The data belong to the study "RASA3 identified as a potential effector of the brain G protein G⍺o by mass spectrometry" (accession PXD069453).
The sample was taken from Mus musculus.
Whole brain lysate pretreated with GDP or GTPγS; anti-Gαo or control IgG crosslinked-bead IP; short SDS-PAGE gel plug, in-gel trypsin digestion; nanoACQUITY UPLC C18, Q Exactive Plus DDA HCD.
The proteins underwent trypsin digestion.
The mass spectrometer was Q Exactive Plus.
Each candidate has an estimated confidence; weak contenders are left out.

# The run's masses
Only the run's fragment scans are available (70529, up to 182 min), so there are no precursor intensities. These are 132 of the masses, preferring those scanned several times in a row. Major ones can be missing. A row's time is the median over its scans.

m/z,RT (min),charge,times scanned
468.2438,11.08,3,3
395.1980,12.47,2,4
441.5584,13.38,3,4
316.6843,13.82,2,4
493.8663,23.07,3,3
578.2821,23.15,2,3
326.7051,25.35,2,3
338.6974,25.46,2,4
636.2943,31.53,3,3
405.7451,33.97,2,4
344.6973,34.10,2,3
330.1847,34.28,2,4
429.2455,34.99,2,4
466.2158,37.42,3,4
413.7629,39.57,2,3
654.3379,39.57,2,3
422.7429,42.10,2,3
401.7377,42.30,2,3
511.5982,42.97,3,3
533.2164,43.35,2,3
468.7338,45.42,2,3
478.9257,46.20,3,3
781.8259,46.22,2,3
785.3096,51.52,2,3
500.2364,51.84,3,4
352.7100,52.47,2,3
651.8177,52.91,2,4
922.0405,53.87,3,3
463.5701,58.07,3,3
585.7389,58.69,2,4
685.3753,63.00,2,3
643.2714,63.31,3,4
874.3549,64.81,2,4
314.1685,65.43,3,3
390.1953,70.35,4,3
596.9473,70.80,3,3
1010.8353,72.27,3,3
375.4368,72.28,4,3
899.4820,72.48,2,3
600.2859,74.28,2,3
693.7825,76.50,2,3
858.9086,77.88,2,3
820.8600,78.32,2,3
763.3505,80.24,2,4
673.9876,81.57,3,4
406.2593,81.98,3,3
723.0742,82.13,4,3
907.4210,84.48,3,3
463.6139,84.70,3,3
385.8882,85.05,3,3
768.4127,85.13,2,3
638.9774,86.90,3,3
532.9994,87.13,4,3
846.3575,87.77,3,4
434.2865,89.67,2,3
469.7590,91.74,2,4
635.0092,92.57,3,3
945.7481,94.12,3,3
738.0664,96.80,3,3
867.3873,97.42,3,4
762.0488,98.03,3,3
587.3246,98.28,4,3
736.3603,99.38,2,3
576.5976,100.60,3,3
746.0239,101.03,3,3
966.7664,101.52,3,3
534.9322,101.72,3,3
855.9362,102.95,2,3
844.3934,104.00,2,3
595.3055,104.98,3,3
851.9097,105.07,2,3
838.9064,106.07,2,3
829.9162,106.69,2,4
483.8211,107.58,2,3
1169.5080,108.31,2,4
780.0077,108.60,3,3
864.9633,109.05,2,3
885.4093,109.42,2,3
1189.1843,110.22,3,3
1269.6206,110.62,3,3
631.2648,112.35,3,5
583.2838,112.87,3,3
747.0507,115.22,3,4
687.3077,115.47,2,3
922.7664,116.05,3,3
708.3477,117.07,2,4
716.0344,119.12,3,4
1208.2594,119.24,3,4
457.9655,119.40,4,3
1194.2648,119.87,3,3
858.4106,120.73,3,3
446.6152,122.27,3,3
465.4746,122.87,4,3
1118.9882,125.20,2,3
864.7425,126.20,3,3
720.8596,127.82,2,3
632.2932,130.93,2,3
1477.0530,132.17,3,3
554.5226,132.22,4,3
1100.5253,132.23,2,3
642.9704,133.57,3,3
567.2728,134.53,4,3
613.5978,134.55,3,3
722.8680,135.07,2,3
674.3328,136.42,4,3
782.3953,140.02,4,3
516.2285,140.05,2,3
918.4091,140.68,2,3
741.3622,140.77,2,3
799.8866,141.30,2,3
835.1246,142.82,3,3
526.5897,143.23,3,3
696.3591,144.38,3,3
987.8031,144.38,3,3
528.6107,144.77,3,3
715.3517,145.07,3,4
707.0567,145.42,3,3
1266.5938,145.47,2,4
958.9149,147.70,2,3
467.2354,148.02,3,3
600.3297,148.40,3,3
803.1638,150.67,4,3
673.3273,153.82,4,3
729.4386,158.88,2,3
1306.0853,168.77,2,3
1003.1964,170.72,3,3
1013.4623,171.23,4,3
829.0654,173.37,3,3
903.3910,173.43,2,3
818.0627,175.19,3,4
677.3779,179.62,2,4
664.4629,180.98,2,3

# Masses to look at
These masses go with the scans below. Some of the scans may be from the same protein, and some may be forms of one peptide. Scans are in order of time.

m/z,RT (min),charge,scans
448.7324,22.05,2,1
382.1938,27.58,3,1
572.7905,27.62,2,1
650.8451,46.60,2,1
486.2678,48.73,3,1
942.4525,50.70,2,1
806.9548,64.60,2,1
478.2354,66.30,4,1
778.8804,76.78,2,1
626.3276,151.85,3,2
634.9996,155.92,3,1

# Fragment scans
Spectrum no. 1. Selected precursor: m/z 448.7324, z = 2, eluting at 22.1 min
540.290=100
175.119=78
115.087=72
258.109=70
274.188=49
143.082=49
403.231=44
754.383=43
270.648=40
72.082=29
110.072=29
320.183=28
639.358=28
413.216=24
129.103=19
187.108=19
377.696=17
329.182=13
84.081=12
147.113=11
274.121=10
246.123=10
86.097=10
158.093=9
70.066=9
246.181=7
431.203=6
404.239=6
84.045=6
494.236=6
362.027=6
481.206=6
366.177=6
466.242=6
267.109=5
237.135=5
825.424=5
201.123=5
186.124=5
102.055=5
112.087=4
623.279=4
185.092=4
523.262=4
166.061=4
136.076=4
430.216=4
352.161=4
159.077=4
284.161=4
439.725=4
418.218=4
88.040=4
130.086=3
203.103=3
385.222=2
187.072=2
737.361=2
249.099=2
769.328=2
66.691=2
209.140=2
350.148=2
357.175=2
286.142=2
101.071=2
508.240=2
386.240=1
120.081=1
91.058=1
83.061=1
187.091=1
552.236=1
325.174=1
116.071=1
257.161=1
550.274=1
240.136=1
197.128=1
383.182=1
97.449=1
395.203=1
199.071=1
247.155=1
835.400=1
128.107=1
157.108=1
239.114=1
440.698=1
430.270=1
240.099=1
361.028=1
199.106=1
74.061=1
Candidate: AADVHEVR, 99%
Assignments: y4+ at 540.290; y1+ at 175.119; a2+ at 115.087; b3+ at 258.109; y2+ at 274.188; b2+ at 143.082; y3+ at 403.231; y6+ at 754.383; y4++ at 270.648; immonium V at 72.082; immonium H at 110.072; y5++ at 320.183; y5+ at 639.358; y7++ at 413.216; y6++ at 377.696; a4+ at 329.182; y1-NH3+ at 158.093; immonium E-H2O at 84.045; b5+ at 494.236; int DVHE at 481.206; int VHE at 366.177; a5+ at 466.242; int HE at 267.109; int VH at 237.135; y7+ at 825.424; immonium E at 102.055; immonium R-NH3 at 112.087; b6+ at 623.279; y4-NH3+ at 523.262; int DVH at 352.161; int AD-CO at 159.077; precursor-H2O++ at 439.725; immonium D at 88.040; y3-H2O+ at 385.222; int AD at 187.072; y6-NH3+ at 737.361; int HE-H2O at 249.099; int VH-CO at 209.140; b4+ at 357.175; int ADV at 286.142; y2-NH3+ at 257.161; y1-H2O+ at 157.108; int HE-CO at 239.114; b3-H2O+ at 240.099

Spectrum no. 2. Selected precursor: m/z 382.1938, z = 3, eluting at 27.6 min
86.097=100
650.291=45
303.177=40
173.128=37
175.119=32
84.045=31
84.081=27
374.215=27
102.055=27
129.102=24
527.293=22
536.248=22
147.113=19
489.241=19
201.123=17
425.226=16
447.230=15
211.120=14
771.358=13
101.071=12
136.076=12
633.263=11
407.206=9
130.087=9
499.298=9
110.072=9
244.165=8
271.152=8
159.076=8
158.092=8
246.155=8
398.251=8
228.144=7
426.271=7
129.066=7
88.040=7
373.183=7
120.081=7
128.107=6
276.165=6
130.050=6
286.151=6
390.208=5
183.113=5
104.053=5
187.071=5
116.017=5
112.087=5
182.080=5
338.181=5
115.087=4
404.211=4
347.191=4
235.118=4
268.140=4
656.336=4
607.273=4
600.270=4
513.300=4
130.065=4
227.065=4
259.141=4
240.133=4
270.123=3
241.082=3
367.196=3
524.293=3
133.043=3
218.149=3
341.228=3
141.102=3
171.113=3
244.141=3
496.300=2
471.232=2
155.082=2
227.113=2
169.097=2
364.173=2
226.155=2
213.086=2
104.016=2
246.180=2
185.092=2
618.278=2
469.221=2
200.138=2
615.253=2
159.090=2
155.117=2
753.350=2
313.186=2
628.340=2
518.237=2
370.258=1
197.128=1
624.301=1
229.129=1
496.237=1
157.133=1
Candidate: ARLGEEDAGAR, 99%
Assignments: immonium L/I at 86.097; y3+ at 303.177; y1+ at 175.119; immonium E-H2O at 84.045; y4+ at 374.215; immonium E at 102.055; b5+ at 527.293; y5+ at 489.241; b2-NH3+ at 211.120; b7+ at 771.358; a5+ at 499.298; y1-NH3+ at 158.092; y2+ at 246.155; b4+ at 398.251; b2+ at 228.144; immonium D at 88.040; y3-NH3+ at 286.151; immonium R-NH3 at 112.087; b6+ at 656.336; y6-H2O+ at 600.270; b3+ at 341.228; y5-H2O+ at 471.232; y6+ at 618.278; b7-H2O+ at 753.350; a6+ at 628.340; a4+ at 370.258; y2-NH3+ at 229.129

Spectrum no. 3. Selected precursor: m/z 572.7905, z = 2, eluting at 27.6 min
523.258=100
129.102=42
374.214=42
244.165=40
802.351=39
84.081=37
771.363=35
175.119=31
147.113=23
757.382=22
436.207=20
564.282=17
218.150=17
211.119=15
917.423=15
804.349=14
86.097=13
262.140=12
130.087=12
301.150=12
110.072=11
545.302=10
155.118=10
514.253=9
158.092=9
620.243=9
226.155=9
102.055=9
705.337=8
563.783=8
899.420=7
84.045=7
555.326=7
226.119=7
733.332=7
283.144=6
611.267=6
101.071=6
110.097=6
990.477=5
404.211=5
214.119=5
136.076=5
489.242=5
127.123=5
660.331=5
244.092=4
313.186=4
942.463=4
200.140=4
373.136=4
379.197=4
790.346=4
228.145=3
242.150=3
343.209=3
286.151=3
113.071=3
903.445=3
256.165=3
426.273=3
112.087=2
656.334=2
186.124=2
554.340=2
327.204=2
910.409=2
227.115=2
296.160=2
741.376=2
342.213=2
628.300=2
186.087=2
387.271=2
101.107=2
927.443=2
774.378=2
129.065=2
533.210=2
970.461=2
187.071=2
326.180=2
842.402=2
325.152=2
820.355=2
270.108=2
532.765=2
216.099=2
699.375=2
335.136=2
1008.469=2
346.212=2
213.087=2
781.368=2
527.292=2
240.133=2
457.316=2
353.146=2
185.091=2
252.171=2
Same neutral mass as scan 2, in a different charge state and at about the same time. Recurring here: scan 2's b2+, b5+, b6+, b7+, y1+, y4+ and y5+.
Candidate: ARLGEEDAGAR, 99%
Assignments: y4+ at 374.214; b7+ at 771.363; y1+ at 175.119; b2-NH3+ at 211.119; y9+ at 917.423; y8+ at 804.349; immonium L/I at 86.097; y1-NH3+ at 158.092; immonium E at 102.055; precursor-H2O++ at 563.783; b9+ at 899.420; immonium E-H2O at 84.045; y5+ at 489.242; int DAG at 244.092; a10+ at 942.463; int EDAG at 373.136; b2+ at 228.145; y3-NH3+ at 286.151; immonium R-NH3 at 112.087; b6+ at 656.334; b10+ at 970.461; b8+ at 842.402; b5+ at 527.292

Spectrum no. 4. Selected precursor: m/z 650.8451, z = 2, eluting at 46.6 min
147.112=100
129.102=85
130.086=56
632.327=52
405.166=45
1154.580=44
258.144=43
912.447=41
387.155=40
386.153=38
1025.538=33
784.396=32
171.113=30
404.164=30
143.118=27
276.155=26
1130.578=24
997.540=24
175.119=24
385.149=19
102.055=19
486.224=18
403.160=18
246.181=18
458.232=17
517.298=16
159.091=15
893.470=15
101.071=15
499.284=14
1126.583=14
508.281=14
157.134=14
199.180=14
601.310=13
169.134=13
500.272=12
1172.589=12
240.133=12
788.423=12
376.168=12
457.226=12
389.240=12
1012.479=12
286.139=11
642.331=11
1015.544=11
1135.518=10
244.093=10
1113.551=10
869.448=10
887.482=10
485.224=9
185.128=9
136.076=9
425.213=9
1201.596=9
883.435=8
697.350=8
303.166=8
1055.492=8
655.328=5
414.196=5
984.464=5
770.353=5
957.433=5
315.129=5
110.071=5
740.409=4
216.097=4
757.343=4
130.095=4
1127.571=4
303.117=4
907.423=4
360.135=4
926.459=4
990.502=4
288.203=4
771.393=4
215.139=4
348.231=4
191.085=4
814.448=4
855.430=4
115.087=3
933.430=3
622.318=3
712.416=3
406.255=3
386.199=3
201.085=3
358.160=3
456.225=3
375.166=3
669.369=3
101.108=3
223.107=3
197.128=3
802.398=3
Candidate: VADQVRDQLEK, 99%
Assignments: y1+ at 147.112; y1-H2O+ at 129.102; y1-NH3+ at 130.086; y5+ at 632.327; b10+ at 1154.580; a3+ at 258.144; b8+ at 912.447; b9+ at 1025.538; b7+ at 784.396; b2+ at 171.113; a2+ at 143.118; y2+ at 276.155; y9+ at 1130.578; y8-H2O+ at 997.540; immonium E at 102.055; y4+ at 517.298; immonium Q at 101.071; y4-H2O+ at 499.284; a10+ at 1126.583; y8++ at 508.281; y10++ at 601.310; y4-NH3+ at 500.272; y6+ at 788.423; y3+ at 389.240; b3+ at 286.139; precursor-NH3++ at 642.331; y8+ at 1015.544; int DQ at 244.093; y9-NH3+ at 1113.551; y7+ at 887.482; y10+ at 1201.596; b4+ at 414.196; int ADQ at 315.129; int DQ-CO at 216.097; y6-NH3+ at 771.393; y6-NH3++ at 386.199; b6+ at 669.369; immonium K at 101.108

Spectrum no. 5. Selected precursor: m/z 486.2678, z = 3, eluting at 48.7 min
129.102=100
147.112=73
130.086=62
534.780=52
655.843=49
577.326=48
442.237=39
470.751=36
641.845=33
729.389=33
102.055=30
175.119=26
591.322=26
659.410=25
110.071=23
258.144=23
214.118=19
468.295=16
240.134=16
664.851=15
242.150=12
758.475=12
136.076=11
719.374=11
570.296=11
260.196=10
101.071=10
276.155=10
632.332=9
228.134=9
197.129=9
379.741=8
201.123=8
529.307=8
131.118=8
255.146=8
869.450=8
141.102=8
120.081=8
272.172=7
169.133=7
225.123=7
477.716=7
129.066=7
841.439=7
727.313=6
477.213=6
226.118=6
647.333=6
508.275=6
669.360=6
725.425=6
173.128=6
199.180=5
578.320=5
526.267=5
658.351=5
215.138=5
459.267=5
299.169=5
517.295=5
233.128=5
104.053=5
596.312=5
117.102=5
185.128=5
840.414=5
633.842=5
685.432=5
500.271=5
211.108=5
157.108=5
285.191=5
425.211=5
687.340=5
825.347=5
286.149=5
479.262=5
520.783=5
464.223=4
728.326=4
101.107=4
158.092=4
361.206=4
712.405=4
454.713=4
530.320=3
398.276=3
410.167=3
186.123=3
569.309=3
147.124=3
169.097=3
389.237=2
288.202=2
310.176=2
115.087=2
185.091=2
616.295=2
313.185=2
Against scan 4, this peptide measures about 156.11 Da heavier. Recurring here: that scan's y1+, y2+, y3+, y4+, y5+ and y8++. Moved by the same mass: that scan's b3+ to 442.237 (b4+ here), b4+ to 570.296 (b5+ here).
Candidate: RVADQVRDQLEK, 99%
Assignments: y1-H2O+ at 129.102; y1+ at 147.112; y1-NH3+ at 130.086; b9++ at 534.780; b11++ at 655.843; b4+ at 442.237; b8++ at 470.751; y11-H2O++ at 641.845; immonium E at 102.055; b10++ at 591.322; y2-H2O+ at 258.144; b5+ at 570.296; immonium Q at 101.071; y2+ at 276.155; y5+ at 632.332; b2-NH3++ at 120.081; b11-NH3++ at 647.333; y8++ at 508.275; b6+ at 669.360; b9-NH3++ at 526.267; y4+ at 517.295; y4-NH3+ at 500.271; b4-NH3+ at 425.211; immonium K at 101.107; y3+ at 389.237

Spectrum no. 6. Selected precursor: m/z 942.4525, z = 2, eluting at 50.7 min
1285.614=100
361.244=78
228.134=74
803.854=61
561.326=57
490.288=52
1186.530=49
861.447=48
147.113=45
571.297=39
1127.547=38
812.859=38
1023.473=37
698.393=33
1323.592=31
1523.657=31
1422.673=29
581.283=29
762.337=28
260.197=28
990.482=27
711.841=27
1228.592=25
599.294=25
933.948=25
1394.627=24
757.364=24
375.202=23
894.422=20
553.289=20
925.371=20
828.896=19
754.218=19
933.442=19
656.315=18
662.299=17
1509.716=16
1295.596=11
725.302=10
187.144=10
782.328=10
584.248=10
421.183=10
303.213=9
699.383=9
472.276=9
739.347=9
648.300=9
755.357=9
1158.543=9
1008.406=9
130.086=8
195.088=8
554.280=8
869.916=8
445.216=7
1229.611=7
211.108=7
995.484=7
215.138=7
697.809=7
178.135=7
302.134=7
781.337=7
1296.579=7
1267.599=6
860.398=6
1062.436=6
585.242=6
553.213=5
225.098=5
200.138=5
Candidate: LNFSHGTHEYHAETIK, 99%
Assignments: y11+ at 1285.614; y3+ at 361.244; b2+ at 228.134; b14-H2O++ at 803.854; y5+ at 561.326; y4+ at 490.288; b10+ at 1186.530; y7+ at 861.447; y1+ at 147.113; a5+ at 571.297; y9+ at 1127.547; b14++ at 812.859; b9+ at 1023.473; y6+ at 698.393; b11+ at 1323.592; b13+ at 1523.657; y12+ at 1422.673; b5-H2O+ at 581.283; b13++ at 762.337; y2+ at 260.197; y8+ at 990.482; y12++ at 711.841; y10+ at 1228.592; b5+ at 599.294; precursor-NH3++ at 933.948; b12+ at 1394.627; b7+ at 757.364; b3+ at 375.202; b8+ at 894.422; y14++ at 828.896; precursor-H2O++ at 933.442; b6+ at 656.315; b11++ at 662.299; y13+ at 1509.716; a11+ at 1295.596; int TI-CO at 187.144; y4-H2O+ at 472.276; b7-H2O+ at 739.347; y13++ at 755.357; y1-NH3+ at 130.086; int HG at 195.088; b2-NH3+ at 211.108; int TI at 215.138; b12++ at 697.809; int AET at 302.134; y11-H2O+ at 1267.599; b15-H2O++ at 860.398; int SH at 225.098; a2+ at 200.138

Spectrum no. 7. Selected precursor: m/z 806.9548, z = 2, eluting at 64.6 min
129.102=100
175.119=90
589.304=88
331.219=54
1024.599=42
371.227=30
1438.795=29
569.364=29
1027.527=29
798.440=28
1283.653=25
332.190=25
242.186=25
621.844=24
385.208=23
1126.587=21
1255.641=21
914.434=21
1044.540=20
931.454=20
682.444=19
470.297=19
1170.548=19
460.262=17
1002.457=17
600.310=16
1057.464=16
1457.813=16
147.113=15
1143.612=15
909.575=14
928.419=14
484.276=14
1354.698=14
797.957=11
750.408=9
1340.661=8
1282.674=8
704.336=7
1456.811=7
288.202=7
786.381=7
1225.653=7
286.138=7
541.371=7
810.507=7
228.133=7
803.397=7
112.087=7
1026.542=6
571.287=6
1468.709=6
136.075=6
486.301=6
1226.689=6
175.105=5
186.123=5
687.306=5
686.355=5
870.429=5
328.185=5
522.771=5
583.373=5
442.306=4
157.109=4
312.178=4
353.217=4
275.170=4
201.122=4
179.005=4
Candidate: LKEVVLQVDEERR, 99%
Assignments: y1+ at 175.119; y4+ at 589.304; y2+ at 331.219; b9+ at 1024.599; b3+ at 371.227; b12+ at 1438.795; b5+ at 569.364; y8-NH3+ at 1027.527; precursor-NH3++ at 798.440; b2+ at 242.186; y10++ at 621.844; y9-NH3+ at 1126.587; y7-NH3+ at 914.434; y8+ at 1044.540; y7+ at 931.454; b6+ at 682.444; b4+ at 470.297; y3+ at 460.262; y9+ at 1143.612; b8+ at 909.575; y11-NH3+ at 1354.698; precursor-H2O++ at 797.957; y12++ at 750.408; b11+ at 1282.674; y5+ at 704.336; y6-NH3+ at 786.381; y10-NH3+ at 1225.653; a5+ at 541.371; b7+ at 810.507; int QV at 228.133; y6+ at 803.397; immonium R-NH3 at 112.087; y8-H2O+ at 1026.542; y4-H2O+ at 571.287; y5-NH3+ at 687.306; y11++ at 686.355; int EVV at 328.185; y8++ at 522.771; y1-H2O+ at 157.109; b3-H2O+ at 353.217
Another precursor seems to contribute: RHVFGESDELIGQK, 2+, precursor 807.91. Ions: y1+ at 147.113; y2+ at 275.170; y3+ at 332.190; b8+ at 928.419; b9+ at 1057.464; b10+ at 1170.548; b12+ at 1340.661; b13+ at 1468.709

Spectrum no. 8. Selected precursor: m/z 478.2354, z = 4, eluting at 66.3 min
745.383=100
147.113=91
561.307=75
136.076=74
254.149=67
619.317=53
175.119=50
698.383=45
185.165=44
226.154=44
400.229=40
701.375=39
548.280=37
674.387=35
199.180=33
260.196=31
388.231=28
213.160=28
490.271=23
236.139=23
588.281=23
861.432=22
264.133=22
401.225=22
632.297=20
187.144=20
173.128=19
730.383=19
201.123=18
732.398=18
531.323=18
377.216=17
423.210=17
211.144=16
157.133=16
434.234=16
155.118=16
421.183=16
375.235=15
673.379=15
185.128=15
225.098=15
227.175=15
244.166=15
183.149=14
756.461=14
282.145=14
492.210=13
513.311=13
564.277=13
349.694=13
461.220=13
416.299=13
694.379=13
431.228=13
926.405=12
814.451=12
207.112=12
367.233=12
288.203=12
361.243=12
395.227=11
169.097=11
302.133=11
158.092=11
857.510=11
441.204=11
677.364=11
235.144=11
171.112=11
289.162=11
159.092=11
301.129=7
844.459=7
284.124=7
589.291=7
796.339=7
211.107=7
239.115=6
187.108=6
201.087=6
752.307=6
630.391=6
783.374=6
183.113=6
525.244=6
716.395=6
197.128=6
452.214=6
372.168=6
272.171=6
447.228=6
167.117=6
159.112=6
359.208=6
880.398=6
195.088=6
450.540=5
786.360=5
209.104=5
Against scan 6, this peptide measures about 26.02 Da heavier. The peaks in common include that scan's y1+, y2+, y3+ and y6+. Shifted by that mass: that scan's b2+ to 254.149, b7+ to 783.374.
Candidate: [Delta:H(2)C(2)]-LNFSHGTHEYHAETIK, 85%
Assignments: y1+ at 147.113; immonium Y at 136.076; b2+ at 254.149; y6+ at 698.383; a2+ at 226.154; y2+ at 260.196; b2-H2O+ at 236.139; y9++ at 564.277; y6++ at 349.694; y7++ at 431.228; y3+ at 361.243; int AET at 302.133; int AET-H2O at 284.124; b7+ at 783.374; b9++ at 525.244; b8-NH3++ at 452.214; int FSH at 372.168; b11+++ at 450.540

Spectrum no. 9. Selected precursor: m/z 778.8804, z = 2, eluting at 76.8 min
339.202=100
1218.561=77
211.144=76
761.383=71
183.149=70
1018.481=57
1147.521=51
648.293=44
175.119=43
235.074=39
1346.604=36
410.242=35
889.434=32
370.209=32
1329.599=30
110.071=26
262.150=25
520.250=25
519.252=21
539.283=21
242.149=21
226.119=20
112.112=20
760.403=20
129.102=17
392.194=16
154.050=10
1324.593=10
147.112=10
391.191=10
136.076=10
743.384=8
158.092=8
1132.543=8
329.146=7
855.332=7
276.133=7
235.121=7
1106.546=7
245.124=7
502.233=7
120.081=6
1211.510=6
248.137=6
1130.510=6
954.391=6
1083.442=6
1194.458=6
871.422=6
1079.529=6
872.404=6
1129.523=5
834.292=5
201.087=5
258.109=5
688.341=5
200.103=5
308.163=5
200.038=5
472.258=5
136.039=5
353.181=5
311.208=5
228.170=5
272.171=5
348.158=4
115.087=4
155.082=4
Candidate: [Delta:H(2)C(2)]-LAQAEEQLEQESR, 90%
Assignments: b3+ at 339.202; y10+ at 1218.561; b2+ at 211.144; y6+ at 761.383; a2+ at 183.149; y8+ at 1018.481; y9+ at 1147.521; y5+ at 648.293; y1+ at 175.119; y11+ at 1346.604; b4+ at 410.242; y7+ at 889.434; y11-NH3+ at 1329.599; y2+ at 262.150; y4+ at 519.252; b5+ at 539.283; int QL at 242.149; a1+ at 112.112; y3+ at 391.191; y1-NH3+ at 158.092; int QAE at 329.146; y2-NH3+ at 245.124; y7-H2O+ at 871.422; y7-NH3+ at 872.404; y9-H2O+ at 1129.523; int AE at 201.087; int EQ at 258.109; int AQ at 200.103; a3+ at 311.208

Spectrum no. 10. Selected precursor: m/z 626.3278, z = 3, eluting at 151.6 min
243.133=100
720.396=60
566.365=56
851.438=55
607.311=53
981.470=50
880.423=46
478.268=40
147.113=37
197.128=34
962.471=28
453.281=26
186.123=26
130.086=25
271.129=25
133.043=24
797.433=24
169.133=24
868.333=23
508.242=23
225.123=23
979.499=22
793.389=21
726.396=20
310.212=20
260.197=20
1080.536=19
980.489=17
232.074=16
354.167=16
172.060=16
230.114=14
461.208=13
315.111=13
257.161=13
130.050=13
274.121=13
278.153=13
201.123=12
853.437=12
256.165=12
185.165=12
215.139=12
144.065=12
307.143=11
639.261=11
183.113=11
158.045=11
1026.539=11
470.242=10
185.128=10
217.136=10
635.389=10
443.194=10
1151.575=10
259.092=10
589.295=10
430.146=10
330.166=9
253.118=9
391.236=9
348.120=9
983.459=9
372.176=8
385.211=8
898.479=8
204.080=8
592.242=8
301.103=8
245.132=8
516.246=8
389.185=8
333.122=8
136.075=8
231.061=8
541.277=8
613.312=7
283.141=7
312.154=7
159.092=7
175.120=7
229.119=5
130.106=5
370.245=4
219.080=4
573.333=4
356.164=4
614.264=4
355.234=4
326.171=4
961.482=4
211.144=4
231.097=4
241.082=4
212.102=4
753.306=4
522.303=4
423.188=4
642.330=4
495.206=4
Candidate: AGKPVIC[Carbamidomethyl]ATQMLESMIK, 99%
Assignments: y6+ at 720.396; b6+ at 566.365; y7+ at 851.438; y5+ at 607.311; y4+ at 478.268; y1+ at 147.113; y8-NH3+ at 962.471; b5+ at 453.281; y1-NH3+ at 130.086; immonium C(cam) at 133.043; b8+ at 797.433; y8+ at 979.499; b7+ at 726.396; int PVI at 310.212; y2+ at 260.197; y9+ at 1080.536; int MLES at 461.208; int C[Carbamidomethyl]AT-H2O at 315.111; b3+ at 257.161; b10+ at 1026.539; int PVIC[Carbamidomethyl] at 470.242; y10+ at 1151.575; y5-H2O+ at 589.295; int LES at 330.166; y3+ at 391.236; int ESM at 348.120; b9+ at 898.479; int C[Carbamidomethyl]AT at 333.122; int PVIC[Carbamidomethyl]A at 541.277; int LES-H2O at 312.154; y8-H2O+ at 961.482; int PVIC[Carbamidomethyl]AT at 642.330

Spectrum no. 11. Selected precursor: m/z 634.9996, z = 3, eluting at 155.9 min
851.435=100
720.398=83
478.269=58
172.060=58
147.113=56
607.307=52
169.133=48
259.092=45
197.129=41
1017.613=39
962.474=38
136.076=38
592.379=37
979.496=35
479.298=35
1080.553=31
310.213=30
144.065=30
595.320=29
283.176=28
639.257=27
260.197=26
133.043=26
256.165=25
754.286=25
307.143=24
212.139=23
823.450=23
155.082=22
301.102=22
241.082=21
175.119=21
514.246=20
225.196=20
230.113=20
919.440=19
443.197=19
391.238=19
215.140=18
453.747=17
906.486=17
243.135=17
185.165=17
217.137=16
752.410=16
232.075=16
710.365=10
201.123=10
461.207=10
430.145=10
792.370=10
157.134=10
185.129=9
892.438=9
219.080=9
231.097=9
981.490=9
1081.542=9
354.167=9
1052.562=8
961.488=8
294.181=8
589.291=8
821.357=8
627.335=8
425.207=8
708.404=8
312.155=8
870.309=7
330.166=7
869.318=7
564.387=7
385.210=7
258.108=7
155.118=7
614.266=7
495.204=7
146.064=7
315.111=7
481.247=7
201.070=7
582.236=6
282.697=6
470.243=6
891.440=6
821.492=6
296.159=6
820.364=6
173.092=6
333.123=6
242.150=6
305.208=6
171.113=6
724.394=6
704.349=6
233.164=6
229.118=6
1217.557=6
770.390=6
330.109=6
Compared with scan 10, this peptide measures about 26.02 Da heavier. Recurring here: that scan's y2+, y3+, y4+, y5+, y6+, y7+, y8+ and y9+. Moved by the same mass: scan 10's b3+ to 283.176, b5+ to 479.298, b6+ to 592.379, b7+ to 752.410, b8+ to 823.450.
Candidate: [Delta:H(2)C(2)]-AGKPVIC[Carbamidomethyl]ATQMLESMIK, 80%
Assignments: y7+ at 851.435; y6+ at 720.398; y4+ at 478.269; y1+ at 147.113; y5+ at 607.307; y8-NH3+ at 962.474; b6+ at 592.379; y8+ at 979.496; b5+ at 479.298; y9+ at 1080.553; int PVI at 310.213; b3+ at 283.176; y2+ at 260.197; immonium C(cam) at 133.043; b8+ at 823.450; b2+ at 155.082; y3+ at 391.238; b9-H2O++ at 453.747; b9-H2O+ at 906.486; b7+ at 752.410; int MLES at 461.207; b10+ at 1052.562; y8-H2O+ at 961.488; int LES-H2O at 312.155; int LES at 330.166; a6+ at 564.387; int C[Carbamidomethyl]AT-H2O at 315.111; y8-H2O++ at 481.247; int PVIC[Carbamidomethyl] at 470.243; int C[Carbamidomethyl]AT at 333.123

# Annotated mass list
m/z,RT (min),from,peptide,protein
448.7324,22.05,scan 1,AADVHEVR,Pkm
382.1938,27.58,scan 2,ARLGEEDAGAR,Myh14
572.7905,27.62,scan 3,ARLGEEDAGAR,Myh14
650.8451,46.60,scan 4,VADQVRDQLEK,Myh14
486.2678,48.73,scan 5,RVADQVRDQLEK,Myh14
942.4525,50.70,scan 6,LNFSHGTHEYHAETIK,Pkm
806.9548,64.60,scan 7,LKEVVLQVDEERR,Myh14
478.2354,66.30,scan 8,[Delta:H(2)C(2)]-LNFSHGTHEYHAETIK,Pkm
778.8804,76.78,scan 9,[Delta:H(2)C(2)]-LAQAEEQLEQESR,Myh14
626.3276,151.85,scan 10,AGKPVIC[Carbamidomethyl]ATQMLESMIK,Pkm
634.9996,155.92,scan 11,[Delta:H(2)C(2)]-AGKPVIC[Carbamidomethyl]ATQMLESMIK (uncertain),"Pkm, if the peptide is right"

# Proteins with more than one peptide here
- Scans 1, 6, 8 and 10: 3 peptides of Pyruvate kinase PKM (Pkm, P52480). These scans cover residues 74-89, 248-255 and 320-336 of its 531 residues. Scan 11 may belong here too.
- Scans 2, 3, 4, 5, 7 and 9: 5 peptides of Myosin-14 (Myh14, Q6URW6). These scans cover residues 1820-1830, 1844-1856 and 1872-1895 of its 2000 residues.